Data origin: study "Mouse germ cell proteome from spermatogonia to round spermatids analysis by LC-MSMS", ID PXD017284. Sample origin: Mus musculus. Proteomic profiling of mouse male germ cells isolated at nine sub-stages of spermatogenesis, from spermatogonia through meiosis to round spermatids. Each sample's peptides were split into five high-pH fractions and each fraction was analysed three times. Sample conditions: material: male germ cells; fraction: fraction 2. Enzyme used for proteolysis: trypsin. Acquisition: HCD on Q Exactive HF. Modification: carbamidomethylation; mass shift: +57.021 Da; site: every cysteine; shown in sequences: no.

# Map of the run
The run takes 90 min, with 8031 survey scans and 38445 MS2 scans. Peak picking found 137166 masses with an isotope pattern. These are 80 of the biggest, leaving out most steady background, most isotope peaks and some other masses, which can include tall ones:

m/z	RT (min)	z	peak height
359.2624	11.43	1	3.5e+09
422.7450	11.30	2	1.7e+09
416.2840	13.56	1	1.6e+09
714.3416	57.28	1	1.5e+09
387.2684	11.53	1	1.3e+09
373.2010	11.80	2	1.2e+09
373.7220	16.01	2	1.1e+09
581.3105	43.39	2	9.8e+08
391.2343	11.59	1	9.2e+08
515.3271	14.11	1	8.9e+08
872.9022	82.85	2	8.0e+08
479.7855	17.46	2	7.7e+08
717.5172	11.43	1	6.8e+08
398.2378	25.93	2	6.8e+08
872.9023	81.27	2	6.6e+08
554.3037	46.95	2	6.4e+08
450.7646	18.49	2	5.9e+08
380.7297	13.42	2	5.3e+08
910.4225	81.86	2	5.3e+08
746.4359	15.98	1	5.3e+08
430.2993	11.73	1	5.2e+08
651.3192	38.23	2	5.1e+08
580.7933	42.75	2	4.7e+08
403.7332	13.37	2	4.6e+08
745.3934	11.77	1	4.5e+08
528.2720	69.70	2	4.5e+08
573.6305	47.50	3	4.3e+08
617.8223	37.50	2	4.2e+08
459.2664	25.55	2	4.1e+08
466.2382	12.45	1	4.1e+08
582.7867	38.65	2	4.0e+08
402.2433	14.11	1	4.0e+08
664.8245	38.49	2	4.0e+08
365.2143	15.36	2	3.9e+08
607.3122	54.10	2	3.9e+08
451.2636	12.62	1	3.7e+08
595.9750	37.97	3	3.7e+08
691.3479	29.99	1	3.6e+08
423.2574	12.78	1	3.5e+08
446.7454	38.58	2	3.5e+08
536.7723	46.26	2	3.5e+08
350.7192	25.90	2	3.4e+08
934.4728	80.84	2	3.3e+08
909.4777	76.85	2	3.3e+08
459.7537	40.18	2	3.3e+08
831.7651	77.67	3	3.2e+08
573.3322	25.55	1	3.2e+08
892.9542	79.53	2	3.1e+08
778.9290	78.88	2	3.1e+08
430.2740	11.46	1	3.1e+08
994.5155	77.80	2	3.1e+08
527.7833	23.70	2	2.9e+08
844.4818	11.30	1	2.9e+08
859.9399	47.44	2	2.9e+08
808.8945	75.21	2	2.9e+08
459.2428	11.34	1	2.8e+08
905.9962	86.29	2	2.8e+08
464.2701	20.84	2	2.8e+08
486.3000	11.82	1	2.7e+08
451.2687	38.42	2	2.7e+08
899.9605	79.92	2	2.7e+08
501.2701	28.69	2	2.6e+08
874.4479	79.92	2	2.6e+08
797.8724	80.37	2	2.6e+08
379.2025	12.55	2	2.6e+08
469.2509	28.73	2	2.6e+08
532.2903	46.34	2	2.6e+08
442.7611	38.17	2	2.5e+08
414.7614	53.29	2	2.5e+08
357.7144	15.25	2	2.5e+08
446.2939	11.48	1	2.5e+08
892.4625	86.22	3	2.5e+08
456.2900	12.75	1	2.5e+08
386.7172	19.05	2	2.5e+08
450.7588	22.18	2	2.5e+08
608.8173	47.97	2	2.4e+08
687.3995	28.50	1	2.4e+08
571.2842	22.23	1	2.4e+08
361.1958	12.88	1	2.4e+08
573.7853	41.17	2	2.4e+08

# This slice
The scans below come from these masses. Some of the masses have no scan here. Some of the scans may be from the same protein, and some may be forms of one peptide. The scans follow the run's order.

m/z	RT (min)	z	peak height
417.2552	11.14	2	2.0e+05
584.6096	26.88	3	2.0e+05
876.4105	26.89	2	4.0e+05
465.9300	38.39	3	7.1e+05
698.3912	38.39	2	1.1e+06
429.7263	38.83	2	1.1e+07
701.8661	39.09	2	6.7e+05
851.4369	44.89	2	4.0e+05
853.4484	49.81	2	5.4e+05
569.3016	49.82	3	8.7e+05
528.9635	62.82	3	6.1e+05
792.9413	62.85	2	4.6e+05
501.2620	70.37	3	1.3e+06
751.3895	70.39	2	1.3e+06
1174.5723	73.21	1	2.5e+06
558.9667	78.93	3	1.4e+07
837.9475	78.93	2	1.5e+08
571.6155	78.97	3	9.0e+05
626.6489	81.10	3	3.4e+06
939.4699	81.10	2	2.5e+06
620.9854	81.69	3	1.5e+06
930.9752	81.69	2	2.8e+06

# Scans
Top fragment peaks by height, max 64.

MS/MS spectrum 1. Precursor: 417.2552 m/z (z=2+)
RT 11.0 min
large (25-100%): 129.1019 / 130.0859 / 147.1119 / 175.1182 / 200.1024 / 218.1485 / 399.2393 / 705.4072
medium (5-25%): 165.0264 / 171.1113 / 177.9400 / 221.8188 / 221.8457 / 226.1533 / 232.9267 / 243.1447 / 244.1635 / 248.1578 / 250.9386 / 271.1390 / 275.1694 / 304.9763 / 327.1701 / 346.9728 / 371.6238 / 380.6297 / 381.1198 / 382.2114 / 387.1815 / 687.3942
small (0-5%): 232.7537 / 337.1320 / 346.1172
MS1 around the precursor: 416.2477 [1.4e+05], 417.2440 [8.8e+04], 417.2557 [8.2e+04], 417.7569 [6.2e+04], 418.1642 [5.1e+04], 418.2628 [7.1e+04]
Fragment annotation: no assignments
Peptide: unassigned

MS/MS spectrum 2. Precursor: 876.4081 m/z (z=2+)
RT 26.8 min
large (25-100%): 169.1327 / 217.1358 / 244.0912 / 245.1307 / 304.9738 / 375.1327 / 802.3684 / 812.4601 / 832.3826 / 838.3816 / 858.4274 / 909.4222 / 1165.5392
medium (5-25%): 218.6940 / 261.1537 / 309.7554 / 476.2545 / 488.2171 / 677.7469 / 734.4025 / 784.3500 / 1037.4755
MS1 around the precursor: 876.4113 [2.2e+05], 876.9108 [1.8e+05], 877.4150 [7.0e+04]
Fragment annotation:
217.14: a2
245.13: b2
261.15: y2
375.13: MDQ internal
476.25: y5
488.22: b4
838.38: y9
909.42: y10
1037.48: y11
1165.54: y12
Peptide: IMDQVQQASSTSSGANK
Confidence in the match: confident

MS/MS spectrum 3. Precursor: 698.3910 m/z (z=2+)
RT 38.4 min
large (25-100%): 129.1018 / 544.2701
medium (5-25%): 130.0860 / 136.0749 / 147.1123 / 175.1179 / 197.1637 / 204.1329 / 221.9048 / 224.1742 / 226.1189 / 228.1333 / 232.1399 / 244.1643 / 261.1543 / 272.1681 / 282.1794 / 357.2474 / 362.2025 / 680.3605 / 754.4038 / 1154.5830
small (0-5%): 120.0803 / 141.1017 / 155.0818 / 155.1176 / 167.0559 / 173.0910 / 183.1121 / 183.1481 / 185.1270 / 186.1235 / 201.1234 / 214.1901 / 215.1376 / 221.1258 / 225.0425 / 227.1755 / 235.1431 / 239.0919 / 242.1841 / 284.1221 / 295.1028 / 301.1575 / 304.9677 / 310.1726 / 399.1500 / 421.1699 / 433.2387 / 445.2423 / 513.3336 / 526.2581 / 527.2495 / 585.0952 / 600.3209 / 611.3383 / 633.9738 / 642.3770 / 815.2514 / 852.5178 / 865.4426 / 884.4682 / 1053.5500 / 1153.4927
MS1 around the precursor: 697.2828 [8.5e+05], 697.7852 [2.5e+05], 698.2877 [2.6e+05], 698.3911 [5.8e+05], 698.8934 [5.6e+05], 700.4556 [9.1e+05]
Fragment annotation:
129.10: y1-H2O
130.09: y1-NH3
147.11: y1
214.19: a2
224.17: b2-H2O
242.18: b2
261.15: y2
284.12: PGE internal
513.33: b5
526.26: y5-H2O
527.25: y5-NH3
544.27: y5
642.38: b6
754.40: y7
852.52: b8
865.44: y8-H2O
1053.55: y10
1154.58: y11
Peptide: KITGIEPLPGENK
Confidence in the match: confident

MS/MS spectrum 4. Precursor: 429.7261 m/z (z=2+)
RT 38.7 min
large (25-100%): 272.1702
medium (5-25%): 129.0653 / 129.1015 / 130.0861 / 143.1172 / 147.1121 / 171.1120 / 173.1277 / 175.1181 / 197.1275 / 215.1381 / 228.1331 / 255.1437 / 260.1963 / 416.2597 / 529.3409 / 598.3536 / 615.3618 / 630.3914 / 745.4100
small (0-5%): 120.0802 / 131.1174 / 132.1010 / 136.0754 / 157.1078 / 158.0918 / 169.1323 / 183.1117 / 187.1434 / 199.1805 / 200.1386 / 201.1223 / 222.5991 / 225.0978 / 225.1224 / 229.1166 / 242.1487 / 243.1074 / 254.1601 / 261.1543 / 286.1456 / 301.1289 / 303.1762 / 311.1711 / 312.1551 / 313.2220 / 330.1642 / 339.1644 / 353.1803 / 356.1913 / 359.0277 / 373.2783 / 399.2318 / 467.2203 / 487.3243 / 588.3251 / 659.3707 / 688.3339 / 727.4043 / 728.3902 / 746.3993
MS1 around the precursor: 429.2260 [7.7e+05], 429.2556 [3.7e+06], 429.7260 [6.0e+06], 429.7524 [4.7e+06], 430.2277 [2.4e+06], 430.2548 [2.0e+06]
Fragment annotation:
143.12: a2
157.11: y1-H2O
158.09: y1-NH3
171.11: b2
175.12: y1
200.14: a3
228.13: b3
254.16: y2-H2O
255.14: y2-NH3
272.17: y2
Peptide: LGGLMDPR
Confidence in the match: fairly confident

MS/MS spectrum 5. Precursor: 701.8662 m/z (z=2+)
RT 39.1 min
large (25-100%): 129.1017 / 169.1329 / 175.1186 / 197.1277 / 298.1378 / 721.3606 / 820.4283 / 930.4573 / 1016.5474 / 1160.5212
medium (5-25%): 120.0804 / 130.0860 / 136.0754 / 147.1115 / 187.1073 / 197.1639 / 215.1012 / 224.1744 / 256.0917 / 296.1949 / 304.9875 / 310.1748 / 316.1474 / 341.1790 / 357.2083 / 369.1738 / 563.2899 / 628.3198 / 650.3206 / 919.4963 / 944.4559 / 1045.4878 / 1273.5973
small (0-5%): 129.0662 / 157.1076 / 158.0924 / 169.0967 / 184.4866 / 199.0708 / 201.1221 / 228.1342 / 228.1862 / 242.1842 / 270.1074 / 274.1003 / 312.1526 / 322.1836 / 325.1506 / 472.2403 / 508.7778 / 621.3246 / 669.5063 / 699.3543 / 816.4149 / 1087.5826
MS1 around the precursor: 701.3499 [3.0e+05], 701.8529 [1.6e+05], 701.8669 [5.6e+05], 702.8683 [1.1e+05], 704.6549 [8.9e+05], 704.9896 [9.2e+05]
Fragment annotation:
136.08: immonium Y
157.11: y1-H2O
158.09: y1-NH3
169.10: AP internal
169.13: PV-CO internal
175.12: y1
187.11: a2
197.13: PV internal
215.10: b2
296.19: PVV internal
298.14: b3-H2O
316.15: b3
369.17: b4-H2O
508.78: y9²⁺
563.29: y4
650.32: y5
721.36: y6
820.43: y7
919.50: y8
1016.55: y9
1087.58: y10
Peptide: VDTAPVVASPYQR
Confidence in the match: confident

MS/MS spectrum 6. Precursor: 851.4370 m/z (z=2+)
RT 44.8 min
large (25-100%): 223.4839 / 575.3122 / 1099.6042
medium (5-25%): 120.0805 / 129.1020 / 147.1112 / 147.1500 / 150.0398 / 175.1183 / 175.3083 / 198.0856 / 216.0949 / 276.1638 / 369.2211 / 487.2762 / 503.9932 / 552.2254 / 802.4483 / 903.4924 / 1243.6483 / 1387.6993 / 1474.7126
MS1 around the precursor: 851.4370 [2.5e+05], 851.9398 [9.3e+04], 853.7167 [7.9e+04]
Fragment annotation:
175.12: y1
198.09: b2-H2O
216.09: b2
276.16: y2
575.31: y5
903.49: y8
1099.60: y10
1243.65: y12
1387.70: y14
Peptide: QSVGSGSPVQTVGLETR
Confidence in the match: confident

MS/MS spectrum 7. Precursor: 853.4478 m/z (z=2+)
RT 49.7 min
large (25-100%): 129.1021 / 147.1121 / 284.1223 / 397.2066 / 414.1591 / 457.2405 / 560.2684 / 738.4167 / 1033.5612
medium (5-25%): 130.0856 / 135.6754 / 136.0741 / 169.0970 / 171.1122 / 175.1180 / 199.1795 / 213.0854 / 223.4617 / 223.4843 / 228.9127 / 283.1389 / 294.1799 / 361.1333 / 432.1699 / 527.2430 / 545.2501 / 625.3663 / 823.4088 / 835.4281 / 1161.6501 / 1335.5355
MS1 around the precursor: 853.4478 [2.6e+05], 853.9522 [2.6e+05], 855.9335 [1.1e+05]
Fragment annotation:
129.10: y1-H2O
130.09: y1-NH3
136.07: immonium Y
147.11: y1
361.13: b4
414.16: b5-H2O
432.17: b5
527.24: b6-H2O
545.25: b6
823.41: y7
1033.56: y9
1161.65: y10
Peptide: GSDTAIKPLPSYESLK
Confidence in the match: fairly confident

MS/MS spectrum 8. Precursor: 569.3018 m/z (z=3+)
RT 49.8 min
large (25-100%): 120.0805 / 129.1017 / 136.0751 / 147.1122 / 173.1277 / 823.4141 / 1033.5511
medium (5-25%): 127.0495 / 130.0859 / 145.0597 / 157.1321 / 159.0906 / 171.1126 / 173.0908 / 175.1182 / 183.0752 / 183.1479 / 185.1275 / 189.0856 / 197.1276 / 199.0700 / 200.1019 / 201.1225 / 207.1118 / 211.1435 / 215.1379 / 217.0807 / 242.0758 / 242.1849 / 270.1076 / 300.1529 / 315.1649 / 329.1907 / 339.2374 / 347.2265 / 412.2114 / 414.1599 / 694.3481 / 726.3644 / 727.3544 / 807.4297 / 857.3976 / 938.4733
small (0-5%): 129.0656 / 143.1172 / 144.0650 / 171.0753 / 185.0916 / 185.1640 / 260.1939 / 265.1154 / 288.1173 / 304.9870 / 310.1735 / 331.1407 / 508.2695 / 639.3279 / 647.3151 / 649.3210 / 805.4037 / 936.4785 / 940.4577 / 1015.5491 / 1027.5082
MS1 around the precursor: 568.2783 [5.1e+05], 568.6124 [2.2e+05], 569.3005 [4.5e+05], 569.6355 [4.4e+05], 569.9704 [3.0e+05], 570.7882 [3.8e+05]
The same neutral mass as scan 7, at another charge and at about the same time. The peaks in common include scan 7's y1, y7 and y9.
Fragment annotation:
127.05: b2-H2O
129.10: y1-H2O
130.09: y1-NH3
136.08: immonium Y
145.06: b2
147.11: y1
242.08: b3-H2O
242.18: y2-H2O
260.19: y2
270.11: DTA-H2O internal
288.12: DTA internal
339.24: IKP internal
347.23: y3
412.21: y7²⁺
414.16: b5-H2O
508.27: y9-H2O²⁺
639.33: y5
726.36: y6
805.40: y7-H2O
823.41: y7
1015.55: y9-H2O
1033.55: y9
Peptide: GSDTAIKPLPSYESLK
Confidence in the match: confident

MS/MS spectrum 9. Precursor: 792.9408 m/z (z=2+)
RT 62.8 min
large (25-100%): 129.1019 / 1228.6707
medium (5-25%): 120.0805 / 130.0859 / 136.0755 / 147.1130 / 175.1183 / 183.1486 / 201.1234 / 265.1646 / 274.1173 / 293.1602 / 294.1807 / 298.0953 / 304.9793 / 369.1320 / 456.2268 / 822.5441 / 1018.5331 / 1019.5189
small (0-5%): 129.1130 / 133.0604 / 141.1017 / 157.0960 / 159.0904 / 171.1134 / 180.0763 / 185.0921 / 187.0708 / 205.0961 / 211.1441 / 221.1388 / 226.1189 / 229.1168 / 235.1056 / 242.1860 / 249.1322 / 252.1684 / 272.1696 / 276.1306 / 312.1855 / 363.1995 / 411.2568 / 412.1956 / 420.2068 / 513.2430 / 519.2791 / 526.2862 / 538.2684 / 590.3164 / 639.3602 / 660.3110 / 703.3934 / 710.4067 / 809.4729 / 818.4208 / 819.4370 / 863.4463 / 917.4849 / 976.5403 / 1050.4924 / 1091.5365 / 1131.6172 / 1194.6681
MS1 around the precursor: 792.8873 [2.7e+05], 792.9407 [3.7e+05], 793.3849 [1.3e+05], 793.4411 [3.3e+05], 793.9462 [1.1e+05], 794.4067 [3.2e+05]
Fragment annotation:
129.10: y1-H2O
130.09: y1-NH3
147.11: y1
201.12: a2
229.12: b2
411.26: PLTV internal
420.21: y4
519.28: y5
526.29: PLTVD internal
590.32: y6
703.39: y7
818.42: y8
917.48: y9
1018.53: y10
1131.62: y11
1228.67: y12
Peptide: DLKPLTVDLAVGSEK
Confidence in the match: confident

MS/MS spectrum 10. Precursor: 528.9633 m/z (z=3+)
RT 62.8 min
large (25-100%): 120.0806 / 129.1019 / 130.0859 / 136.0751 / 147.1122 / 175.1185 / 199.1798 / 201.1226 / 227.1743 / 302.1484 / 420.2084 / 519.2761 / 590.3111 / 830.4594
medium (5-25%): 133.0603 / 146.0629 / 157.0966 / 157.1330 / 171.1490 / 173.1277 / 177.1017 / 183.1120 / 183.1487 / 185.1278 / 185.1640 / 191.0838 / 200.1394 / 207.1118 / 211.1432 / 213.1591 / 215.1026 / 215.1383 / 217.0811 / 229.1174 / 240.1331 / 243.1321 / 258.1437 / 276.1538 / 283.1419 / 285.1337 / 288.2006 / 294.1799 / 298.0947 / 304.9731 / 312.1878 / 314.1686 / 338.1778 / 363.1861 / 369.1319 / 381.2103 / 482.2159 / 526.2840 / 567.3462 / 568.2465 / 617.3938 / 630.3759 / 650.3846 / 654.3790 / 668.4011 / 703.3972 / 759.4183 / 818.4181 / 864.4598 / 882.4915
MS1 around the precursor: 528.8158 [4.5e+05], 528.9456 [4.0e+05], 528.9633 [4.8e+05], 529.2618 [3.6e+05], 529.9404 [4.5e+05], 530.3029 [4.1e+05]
Same neutral mass as scan 9, at another charge and at about the same time. Recurring here: that scan's b2, y1, y4, y5, y6, y7 and y8.
Fragment annotation:
129.10: y1-H2O
130.09: y1-NH3
147.11: y1
201.12: a2
229.12: b2
258.14: y2-H2O
276.15: y2
294.18: PLT-H2O internal
312.19: PLT internal
363.19: y3
420.21: y4
519.28: y5
526.28: PLTVD internal
567.35: b5
590.31: y6
650.38: b6-H2O
668.40: b6
703.40: y7
818.42: y8
882.49: b8
Peptide: DLKPLTVDLAVGSEK
Confidence in the match: confident

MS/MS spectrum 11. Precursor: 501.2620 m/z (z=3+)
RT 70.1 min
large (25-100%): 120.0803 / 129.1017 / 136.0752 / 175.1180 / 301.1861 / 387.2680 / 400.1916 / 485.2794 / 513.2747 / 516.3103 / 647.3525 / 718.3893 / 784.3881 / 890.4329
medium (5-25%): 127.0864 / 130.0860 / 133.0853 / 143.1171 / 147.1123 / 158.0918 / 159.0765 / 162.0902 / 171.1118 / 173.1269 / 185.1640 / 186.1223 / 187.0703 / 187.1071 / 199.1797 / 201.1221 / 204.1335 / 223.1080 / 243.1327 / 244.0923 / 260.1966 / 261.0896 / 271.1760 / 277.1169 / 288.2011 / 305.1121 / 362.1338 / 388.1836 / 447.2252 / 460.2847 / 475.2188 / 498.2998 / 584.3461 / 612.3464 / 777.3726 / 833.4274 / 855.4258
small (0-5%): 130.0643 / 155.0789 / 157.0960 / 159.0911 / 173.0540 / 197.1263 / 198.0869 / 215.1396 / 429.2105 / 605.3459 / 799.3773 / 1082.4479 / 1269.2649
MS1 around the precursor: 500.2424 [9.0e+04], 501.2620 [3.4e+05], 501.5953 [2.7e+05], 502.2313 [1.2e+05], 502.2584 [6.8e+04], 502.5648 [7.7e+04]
Fragment annotation:
129.10: VG-CO internal
157.10: VG internal
158.09: y1-NH3
159.08: DA-CO internal
173.05: GD internal
175.12: y1
187.07: DA internal
244.09: EN internal
261.09: ME internal
271.18: y2-NH3
288.20: y2
387.27: y3
400.19: b3
485.28: a4
498.30: y4-H2O
513.27: b4
516.31: y4
584.35: a5
612.35: b5
647.35: y5
718.39: y6
784.39: b7
855.43: b8
890.43: y8
Peptide: RENIVGDAMEVLR
Confidence in the match: confident

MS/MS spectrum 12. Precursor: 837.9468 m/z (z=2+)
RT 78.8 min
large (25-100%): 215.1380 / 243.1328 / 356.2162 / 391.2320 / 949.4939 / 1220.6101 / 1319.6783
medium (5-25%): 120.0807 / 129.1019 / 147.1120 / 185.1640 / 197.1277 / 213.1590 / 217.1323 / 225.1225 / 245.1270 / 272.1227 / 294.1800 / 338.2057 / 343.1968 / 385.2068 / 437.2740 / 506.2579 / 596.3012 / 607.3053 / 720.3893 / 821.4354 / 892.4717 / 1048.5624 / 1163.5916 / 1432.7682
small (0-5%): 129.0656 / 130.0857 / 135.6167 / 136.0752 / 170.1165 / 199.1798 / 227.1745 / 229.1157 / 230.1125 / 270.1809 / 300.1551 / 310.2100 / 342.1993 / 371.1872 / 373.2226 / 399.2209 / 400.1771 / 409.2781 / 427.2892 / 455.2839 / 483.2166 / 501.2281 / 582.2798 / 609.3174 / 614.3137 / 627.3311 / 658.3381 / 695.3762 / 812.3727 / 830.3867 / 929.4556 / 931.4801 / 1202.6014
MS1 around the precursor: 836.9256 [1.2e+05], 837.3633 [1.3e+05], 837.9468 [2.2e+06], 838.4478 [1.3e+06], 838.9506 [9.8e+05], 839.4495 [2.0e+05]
Fragment annotation:
120.08: immonium F
129.07: GA internal
129.10: y1-H2O
130.09: y1-NH3
147.11: y1
185.16: LV-CO internal
199.18: IL-CO internal
213.16: LV internal
215.14: a2
217.13: PF-CO internal
225.12: b2-H2O
227.17: IL internal
230.11: GAT internal
243.13: b2
245.13: PF internal
270.18: LVG internal
272.12: VGD internal
294.18: y2
338.21: b3-H2O
343.20: GATI internal
356.22: b3
373.22: y3-H2O
385.21: LVGD internal
391.23: y3
427.29: a4
437.27: b4-H2O
455.28: b4
506.26: y4
607.31: y5
609.32: b6-H2O
627.33: b6
720.39: y6
821.44: y7
892.47: y8
931.48: y9-H2O
949.49: y9
1048.56: y10
1163.59: y11
1202.60: y12-H2O
1220.61: y12
1319.68: y13
1432.77: y14
Peptide: EILVGDVGATITDPFK
Confidence in the match: confident

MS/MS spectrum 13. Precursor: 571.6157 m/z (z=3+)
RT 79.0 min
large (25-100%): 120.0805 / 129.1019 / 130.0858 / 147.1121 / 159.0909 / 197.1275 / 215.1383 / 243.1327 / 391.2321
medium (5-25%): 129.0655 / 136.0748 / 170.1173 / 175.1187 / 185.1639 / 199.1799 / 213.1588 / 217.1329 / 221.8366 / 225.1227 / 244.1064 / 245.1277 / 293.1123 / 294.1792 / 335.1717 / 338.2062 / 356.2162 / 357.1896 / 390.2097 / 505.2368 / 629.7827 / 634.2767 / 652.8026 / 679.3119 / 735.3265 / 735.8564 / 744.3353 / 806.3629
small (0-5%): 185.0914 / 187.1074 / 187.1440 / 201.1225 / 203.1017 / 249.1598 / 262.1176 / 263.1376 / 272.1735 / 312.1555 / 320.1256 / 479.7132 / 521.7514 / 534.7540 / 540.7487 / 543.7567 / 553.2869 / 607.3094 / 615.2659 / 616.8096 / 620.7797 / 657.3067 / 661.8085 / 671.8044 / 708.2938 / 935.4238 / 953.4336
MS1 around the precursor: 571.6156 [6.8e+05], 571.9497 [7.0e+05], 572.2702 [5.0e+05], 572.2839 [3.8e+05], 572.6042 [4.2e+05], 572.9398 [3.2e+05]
Fragment annotation:
120.08: immonium F
129.07: GA internal
129.10: y1-H2O
130.09: y1-NH3
147.11: y1
185.16: LV-CO internal
213.16: LV internal
215.14: a2
217.13: PF-CO internal
225.12: b2-H2O
243.13: b2
245.13: PF internal
294.18: y2
338.21: b3-H2O
356.22: b3
391.23: y3
607.31: y5
620.78: y12-H2O²⁺
629.78: y12²⁺
679.31: y13²⁺
735.86: y14²⁺
Peptide: EILVGDVGATITDPFK with a calcium ion in place of two protons (+37.947 Da); the site is not settled
Confidence in the match: tentative

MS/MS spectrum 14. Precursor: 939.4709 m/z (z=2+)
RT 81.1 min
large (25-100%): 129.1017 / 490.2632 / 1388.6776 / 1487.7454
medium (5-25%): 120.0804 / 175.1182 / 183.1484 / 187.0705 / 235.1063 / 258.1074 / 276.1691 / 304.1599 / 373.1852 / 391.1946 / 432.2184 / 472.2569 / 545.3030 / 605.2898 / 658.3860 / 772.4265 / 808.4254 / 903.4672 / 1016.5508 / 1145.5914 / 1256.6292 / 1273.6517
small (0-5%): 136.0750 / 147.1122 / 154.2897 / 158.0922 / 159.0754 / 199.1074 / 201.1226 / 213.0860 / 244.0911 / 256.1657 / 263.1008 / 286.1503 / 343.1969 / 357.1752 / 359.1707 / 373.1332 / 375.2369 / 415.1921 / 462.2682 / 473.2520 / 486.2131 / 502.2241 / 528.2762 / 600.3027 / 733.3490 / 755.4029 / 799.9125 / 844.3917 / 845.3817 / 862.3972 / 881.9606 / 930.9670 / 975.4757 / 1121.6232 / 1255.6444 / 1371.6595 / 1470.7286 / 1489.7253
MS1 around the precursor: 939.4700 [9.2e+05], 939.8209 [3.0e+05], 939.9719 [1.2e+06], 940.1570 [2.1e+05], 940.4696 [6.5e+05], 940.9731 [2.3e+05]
Fragment annotation:
120.08: immonium F
158.09: y1-NH3
175.12: y1
235.11: a2
244.09: DQ internal
258.11: QE internal
263.10: b2
276.17: FK internal
286.15: y2-H2O
304.16: y2
343.20: KVD internal
359.17: IMN internal
373.13: DQE internal
373.19: b3-H2O
375.24: FKV internal
391.19: b3
415.19: y3-NH3
432.22: y3
462.27: a4
472.26: b4-H2O
490.26: b4
528.28: y4-NH3
545.30: y4
605.29: b5
658.39: y5
733.35: b6
755.40: y6-NH3
772.43: y6
799.91: y13-NH3²⁺
808.43: y13²⁺
862.40: b7
881.96: y14²⁺
903.47: y7
975.48: b8
1016.55: y8
1145.59: y9
1255.64: y10-H2O
1256.63: y10-NH3
1273.65: y10
1371.66: y11-NH3
1388.68: y11
1470.73: y12-NH3
1487.75: y12
Peptide: DFKVDQEIMNIIQER
Confidence in the match: confident

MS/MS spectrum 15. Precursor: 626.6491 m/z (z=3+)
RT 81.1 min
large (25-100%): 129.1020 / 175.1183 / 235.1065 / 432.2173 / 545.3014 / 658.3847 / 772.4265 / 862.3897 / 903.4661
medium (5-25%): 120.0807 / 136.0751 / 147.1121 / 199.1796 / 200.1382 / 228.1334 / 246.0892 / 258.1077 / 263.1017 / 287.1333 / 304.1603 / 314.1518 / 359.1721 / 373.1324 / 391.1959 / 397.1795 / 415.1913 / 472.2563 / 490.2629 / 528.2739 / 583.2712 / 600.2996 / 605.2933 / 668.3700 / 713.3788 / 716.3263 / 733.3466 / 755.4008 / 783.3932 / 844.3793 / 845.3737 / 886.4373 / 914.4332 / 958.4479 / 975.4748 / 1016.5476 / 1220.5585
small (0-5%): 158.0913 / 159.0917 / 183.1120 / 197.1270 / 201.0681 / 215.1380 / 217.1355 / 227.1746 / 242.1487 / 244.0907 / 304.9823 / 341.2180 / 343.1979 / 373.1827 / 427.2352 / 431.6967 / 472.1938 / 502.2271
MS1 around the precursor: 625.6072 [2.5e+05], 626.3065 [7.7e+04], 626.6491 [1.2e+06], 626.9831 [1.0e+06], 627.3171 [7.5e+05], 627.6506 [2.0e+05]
Same neutral mass as scan 14, in a different charge state and at about the same time. The peaks in common include that scan's y1, y2, y3, y4, y5, y6, y7 and y8.
Fragment annotation:
120.08: immonium F
158.09: y1-NH3
175.12: y1
199.18: II-CO internal
200.14: NI-CO internal
227.17: II internal
228.13: NI internal
235.11: a2
242.15: IQ internal
244.09: DQ internal
246.09: MN internal
258.11: QE internal
263.10: b2
287.13: y2-NH3
304.16: y2
341.22: NII internal
343.20: KVD internal
359.17: IMN internal
373.13: DQE internal
373.18: b3-H2O
391.20: b3
415.19: y3-NH3
431.70: b7²⁺
432.22: y3
472.26: b4-H2O
490.26: b4
502.23: QEIM internal
528.27: y4-NH3
545.30: y4
605.29: b5
658.38: y5
716.33: b6-NH3
733.35: b6
755.40: y6-NH3
772.43: y6
844.38: b7-H2O
862.39: b7
886.44: y7-NH3
903.47: y7
958.45: b8-NH3
975.47: b8
1016.55: y8
1220.56: b10
Peptide: DFKVDQEIMNIIQER
Confidence in the match: confident

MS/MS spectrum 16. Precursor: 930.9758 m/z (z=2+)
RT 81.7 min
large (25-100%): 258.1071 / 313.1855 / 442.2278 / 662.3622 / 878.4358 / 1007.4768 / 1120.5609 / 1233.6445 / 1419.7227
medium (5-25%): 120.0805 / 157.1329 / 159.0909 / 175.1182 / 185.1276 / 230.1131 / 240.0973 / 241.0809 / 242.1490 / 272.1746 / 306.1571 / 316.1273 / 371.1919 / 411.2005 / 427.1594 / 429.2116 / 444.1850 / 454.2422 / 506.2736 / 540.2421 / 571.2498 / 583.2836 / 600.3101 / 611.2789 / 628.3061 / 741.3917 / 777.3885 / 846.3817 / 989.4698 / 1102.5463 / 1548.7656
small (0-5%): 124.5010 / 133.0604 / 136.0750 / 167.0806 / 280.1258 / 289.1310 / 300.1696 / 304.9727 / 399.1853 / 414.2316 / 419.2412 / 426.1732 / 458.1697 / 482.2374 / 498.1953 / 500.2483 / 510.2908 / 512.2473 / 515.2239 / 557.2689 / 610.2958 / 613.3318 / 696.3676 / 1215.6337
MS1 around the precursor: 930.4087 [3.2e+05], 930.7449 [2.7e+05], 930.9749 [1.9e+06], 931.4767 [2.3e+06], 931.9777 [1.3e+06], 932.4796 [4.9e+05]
Fragment annotation:
157.13: a2
159.09: immonium W
175.12: y1
185.13: b2
230.11: QE-CO internal
240.10: QE-H2O internal
242.15: LQ internal
258.11: QE internal
272.17: WI-CO internal
289.13: y2-NH3
300.17: WI internal
306.16: y2
313.19: b3
316.13: EW internal
371.19: LQE internal
411.20: EWI-H2O internal
414.23: a4
419.24: y3
426.17: QEW-H2O internal
429.21: EWI internal
442.23: b4
444.19: QEW internal
506.27: y4
557.27: LQEW internal
600.31: a5
610.30: b5-H2O
611.28: b5-NH3
628.31: b5
662.36: y6
741.39: b6
777.39: y7
878.44: y8
989.47: y9-H2O
1007.48: y9
1102.55: y10-H2O
1120.56: y10
1215.63: y11-H2O
1233.64: y11
1419.72: y12
1548.77: y13
Peptide: ALQEWILETDGVSLMR
Confidence in the match: confident

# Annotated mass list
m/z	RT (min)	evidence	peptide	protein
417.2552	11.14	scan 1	unlabelled	-
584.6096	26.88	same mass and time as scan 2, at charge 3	IMDQVQQASSTSSGANK	Apc
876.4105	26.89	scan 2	IMDQVQQASSTSSGANK	Apc
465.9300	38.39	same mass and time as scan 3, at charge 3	KITGIEPLPGENK	Wdr44
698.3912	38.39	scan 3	KITGIEPLPGENK	Wdr44
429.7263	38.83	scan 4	LGGLMDPR	Polr2a
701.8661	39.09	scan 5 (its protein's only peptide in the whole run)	VDTAPVVASPYQR	Zmat4 (rests on one peptide)
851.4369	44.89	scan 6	QSVGSGSPVQTVGLETR	Apc
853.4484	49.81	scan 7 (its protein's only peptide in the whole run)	GSDTAIKPLPSYESLK	Rpap2 (rests on one peptide)
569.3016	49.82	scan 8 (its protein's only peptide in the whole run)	GSDTAIKPLPSYESLK	Rpap2 (rests on one peptide)
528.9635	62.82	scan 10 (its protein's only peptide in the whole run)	DLKPLTVDLAVGSEK	Nrk (rests on one peptide)
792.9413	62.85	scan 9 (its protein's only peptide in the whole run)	DLKPLTVDLAVGSEK	Nrk (rests on one peptide)
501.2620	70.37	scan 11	RENIVGDAMEVLR	Herc4
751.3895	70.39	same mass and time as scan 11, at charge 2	RENIVGDAMEVLR	Herc4
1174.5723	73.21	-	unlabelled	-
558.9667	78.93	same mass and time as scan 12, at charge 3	EILVGDVGATITDPFK	Dstn
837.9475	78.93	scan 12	EILVGDVGATITDPFK	Dstn
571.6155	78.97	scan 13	EILVGDVGATITDPFK with a calcium ion in place of two protons (+37.947 Da); the site is not settled (only a guess)	Dstn, if the peptide is right
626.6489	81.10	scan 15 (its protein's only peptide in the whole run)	DFKVDQEIMNIIQER	Ndufb10 (rests on one peptide)
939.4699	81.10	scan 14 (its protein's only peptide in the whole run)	DFKVDQEIMNIIQER	Ndufb10 (rests on one peptide)
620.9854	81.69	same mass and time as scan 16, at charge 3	ALQEWILETDGVSLMR	Polr2a
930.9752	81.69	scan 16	ALQEWILETDGVSLMR	Polr2a

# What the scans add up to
- Scans 2 and 6: 2 peptides of Adenomatous polyposis coli protein (Apc, Q61315). These scans cover residues 1744-1760 and 2707-2723 of its 2845 residues.
- Scans 4 and 16: 2 peptides of DNA-directed RNA polymerase II subunit RPB1 (Polr2a, P08775). These scans cover residues 54-61 and 1330-1345 of its 1970 residues.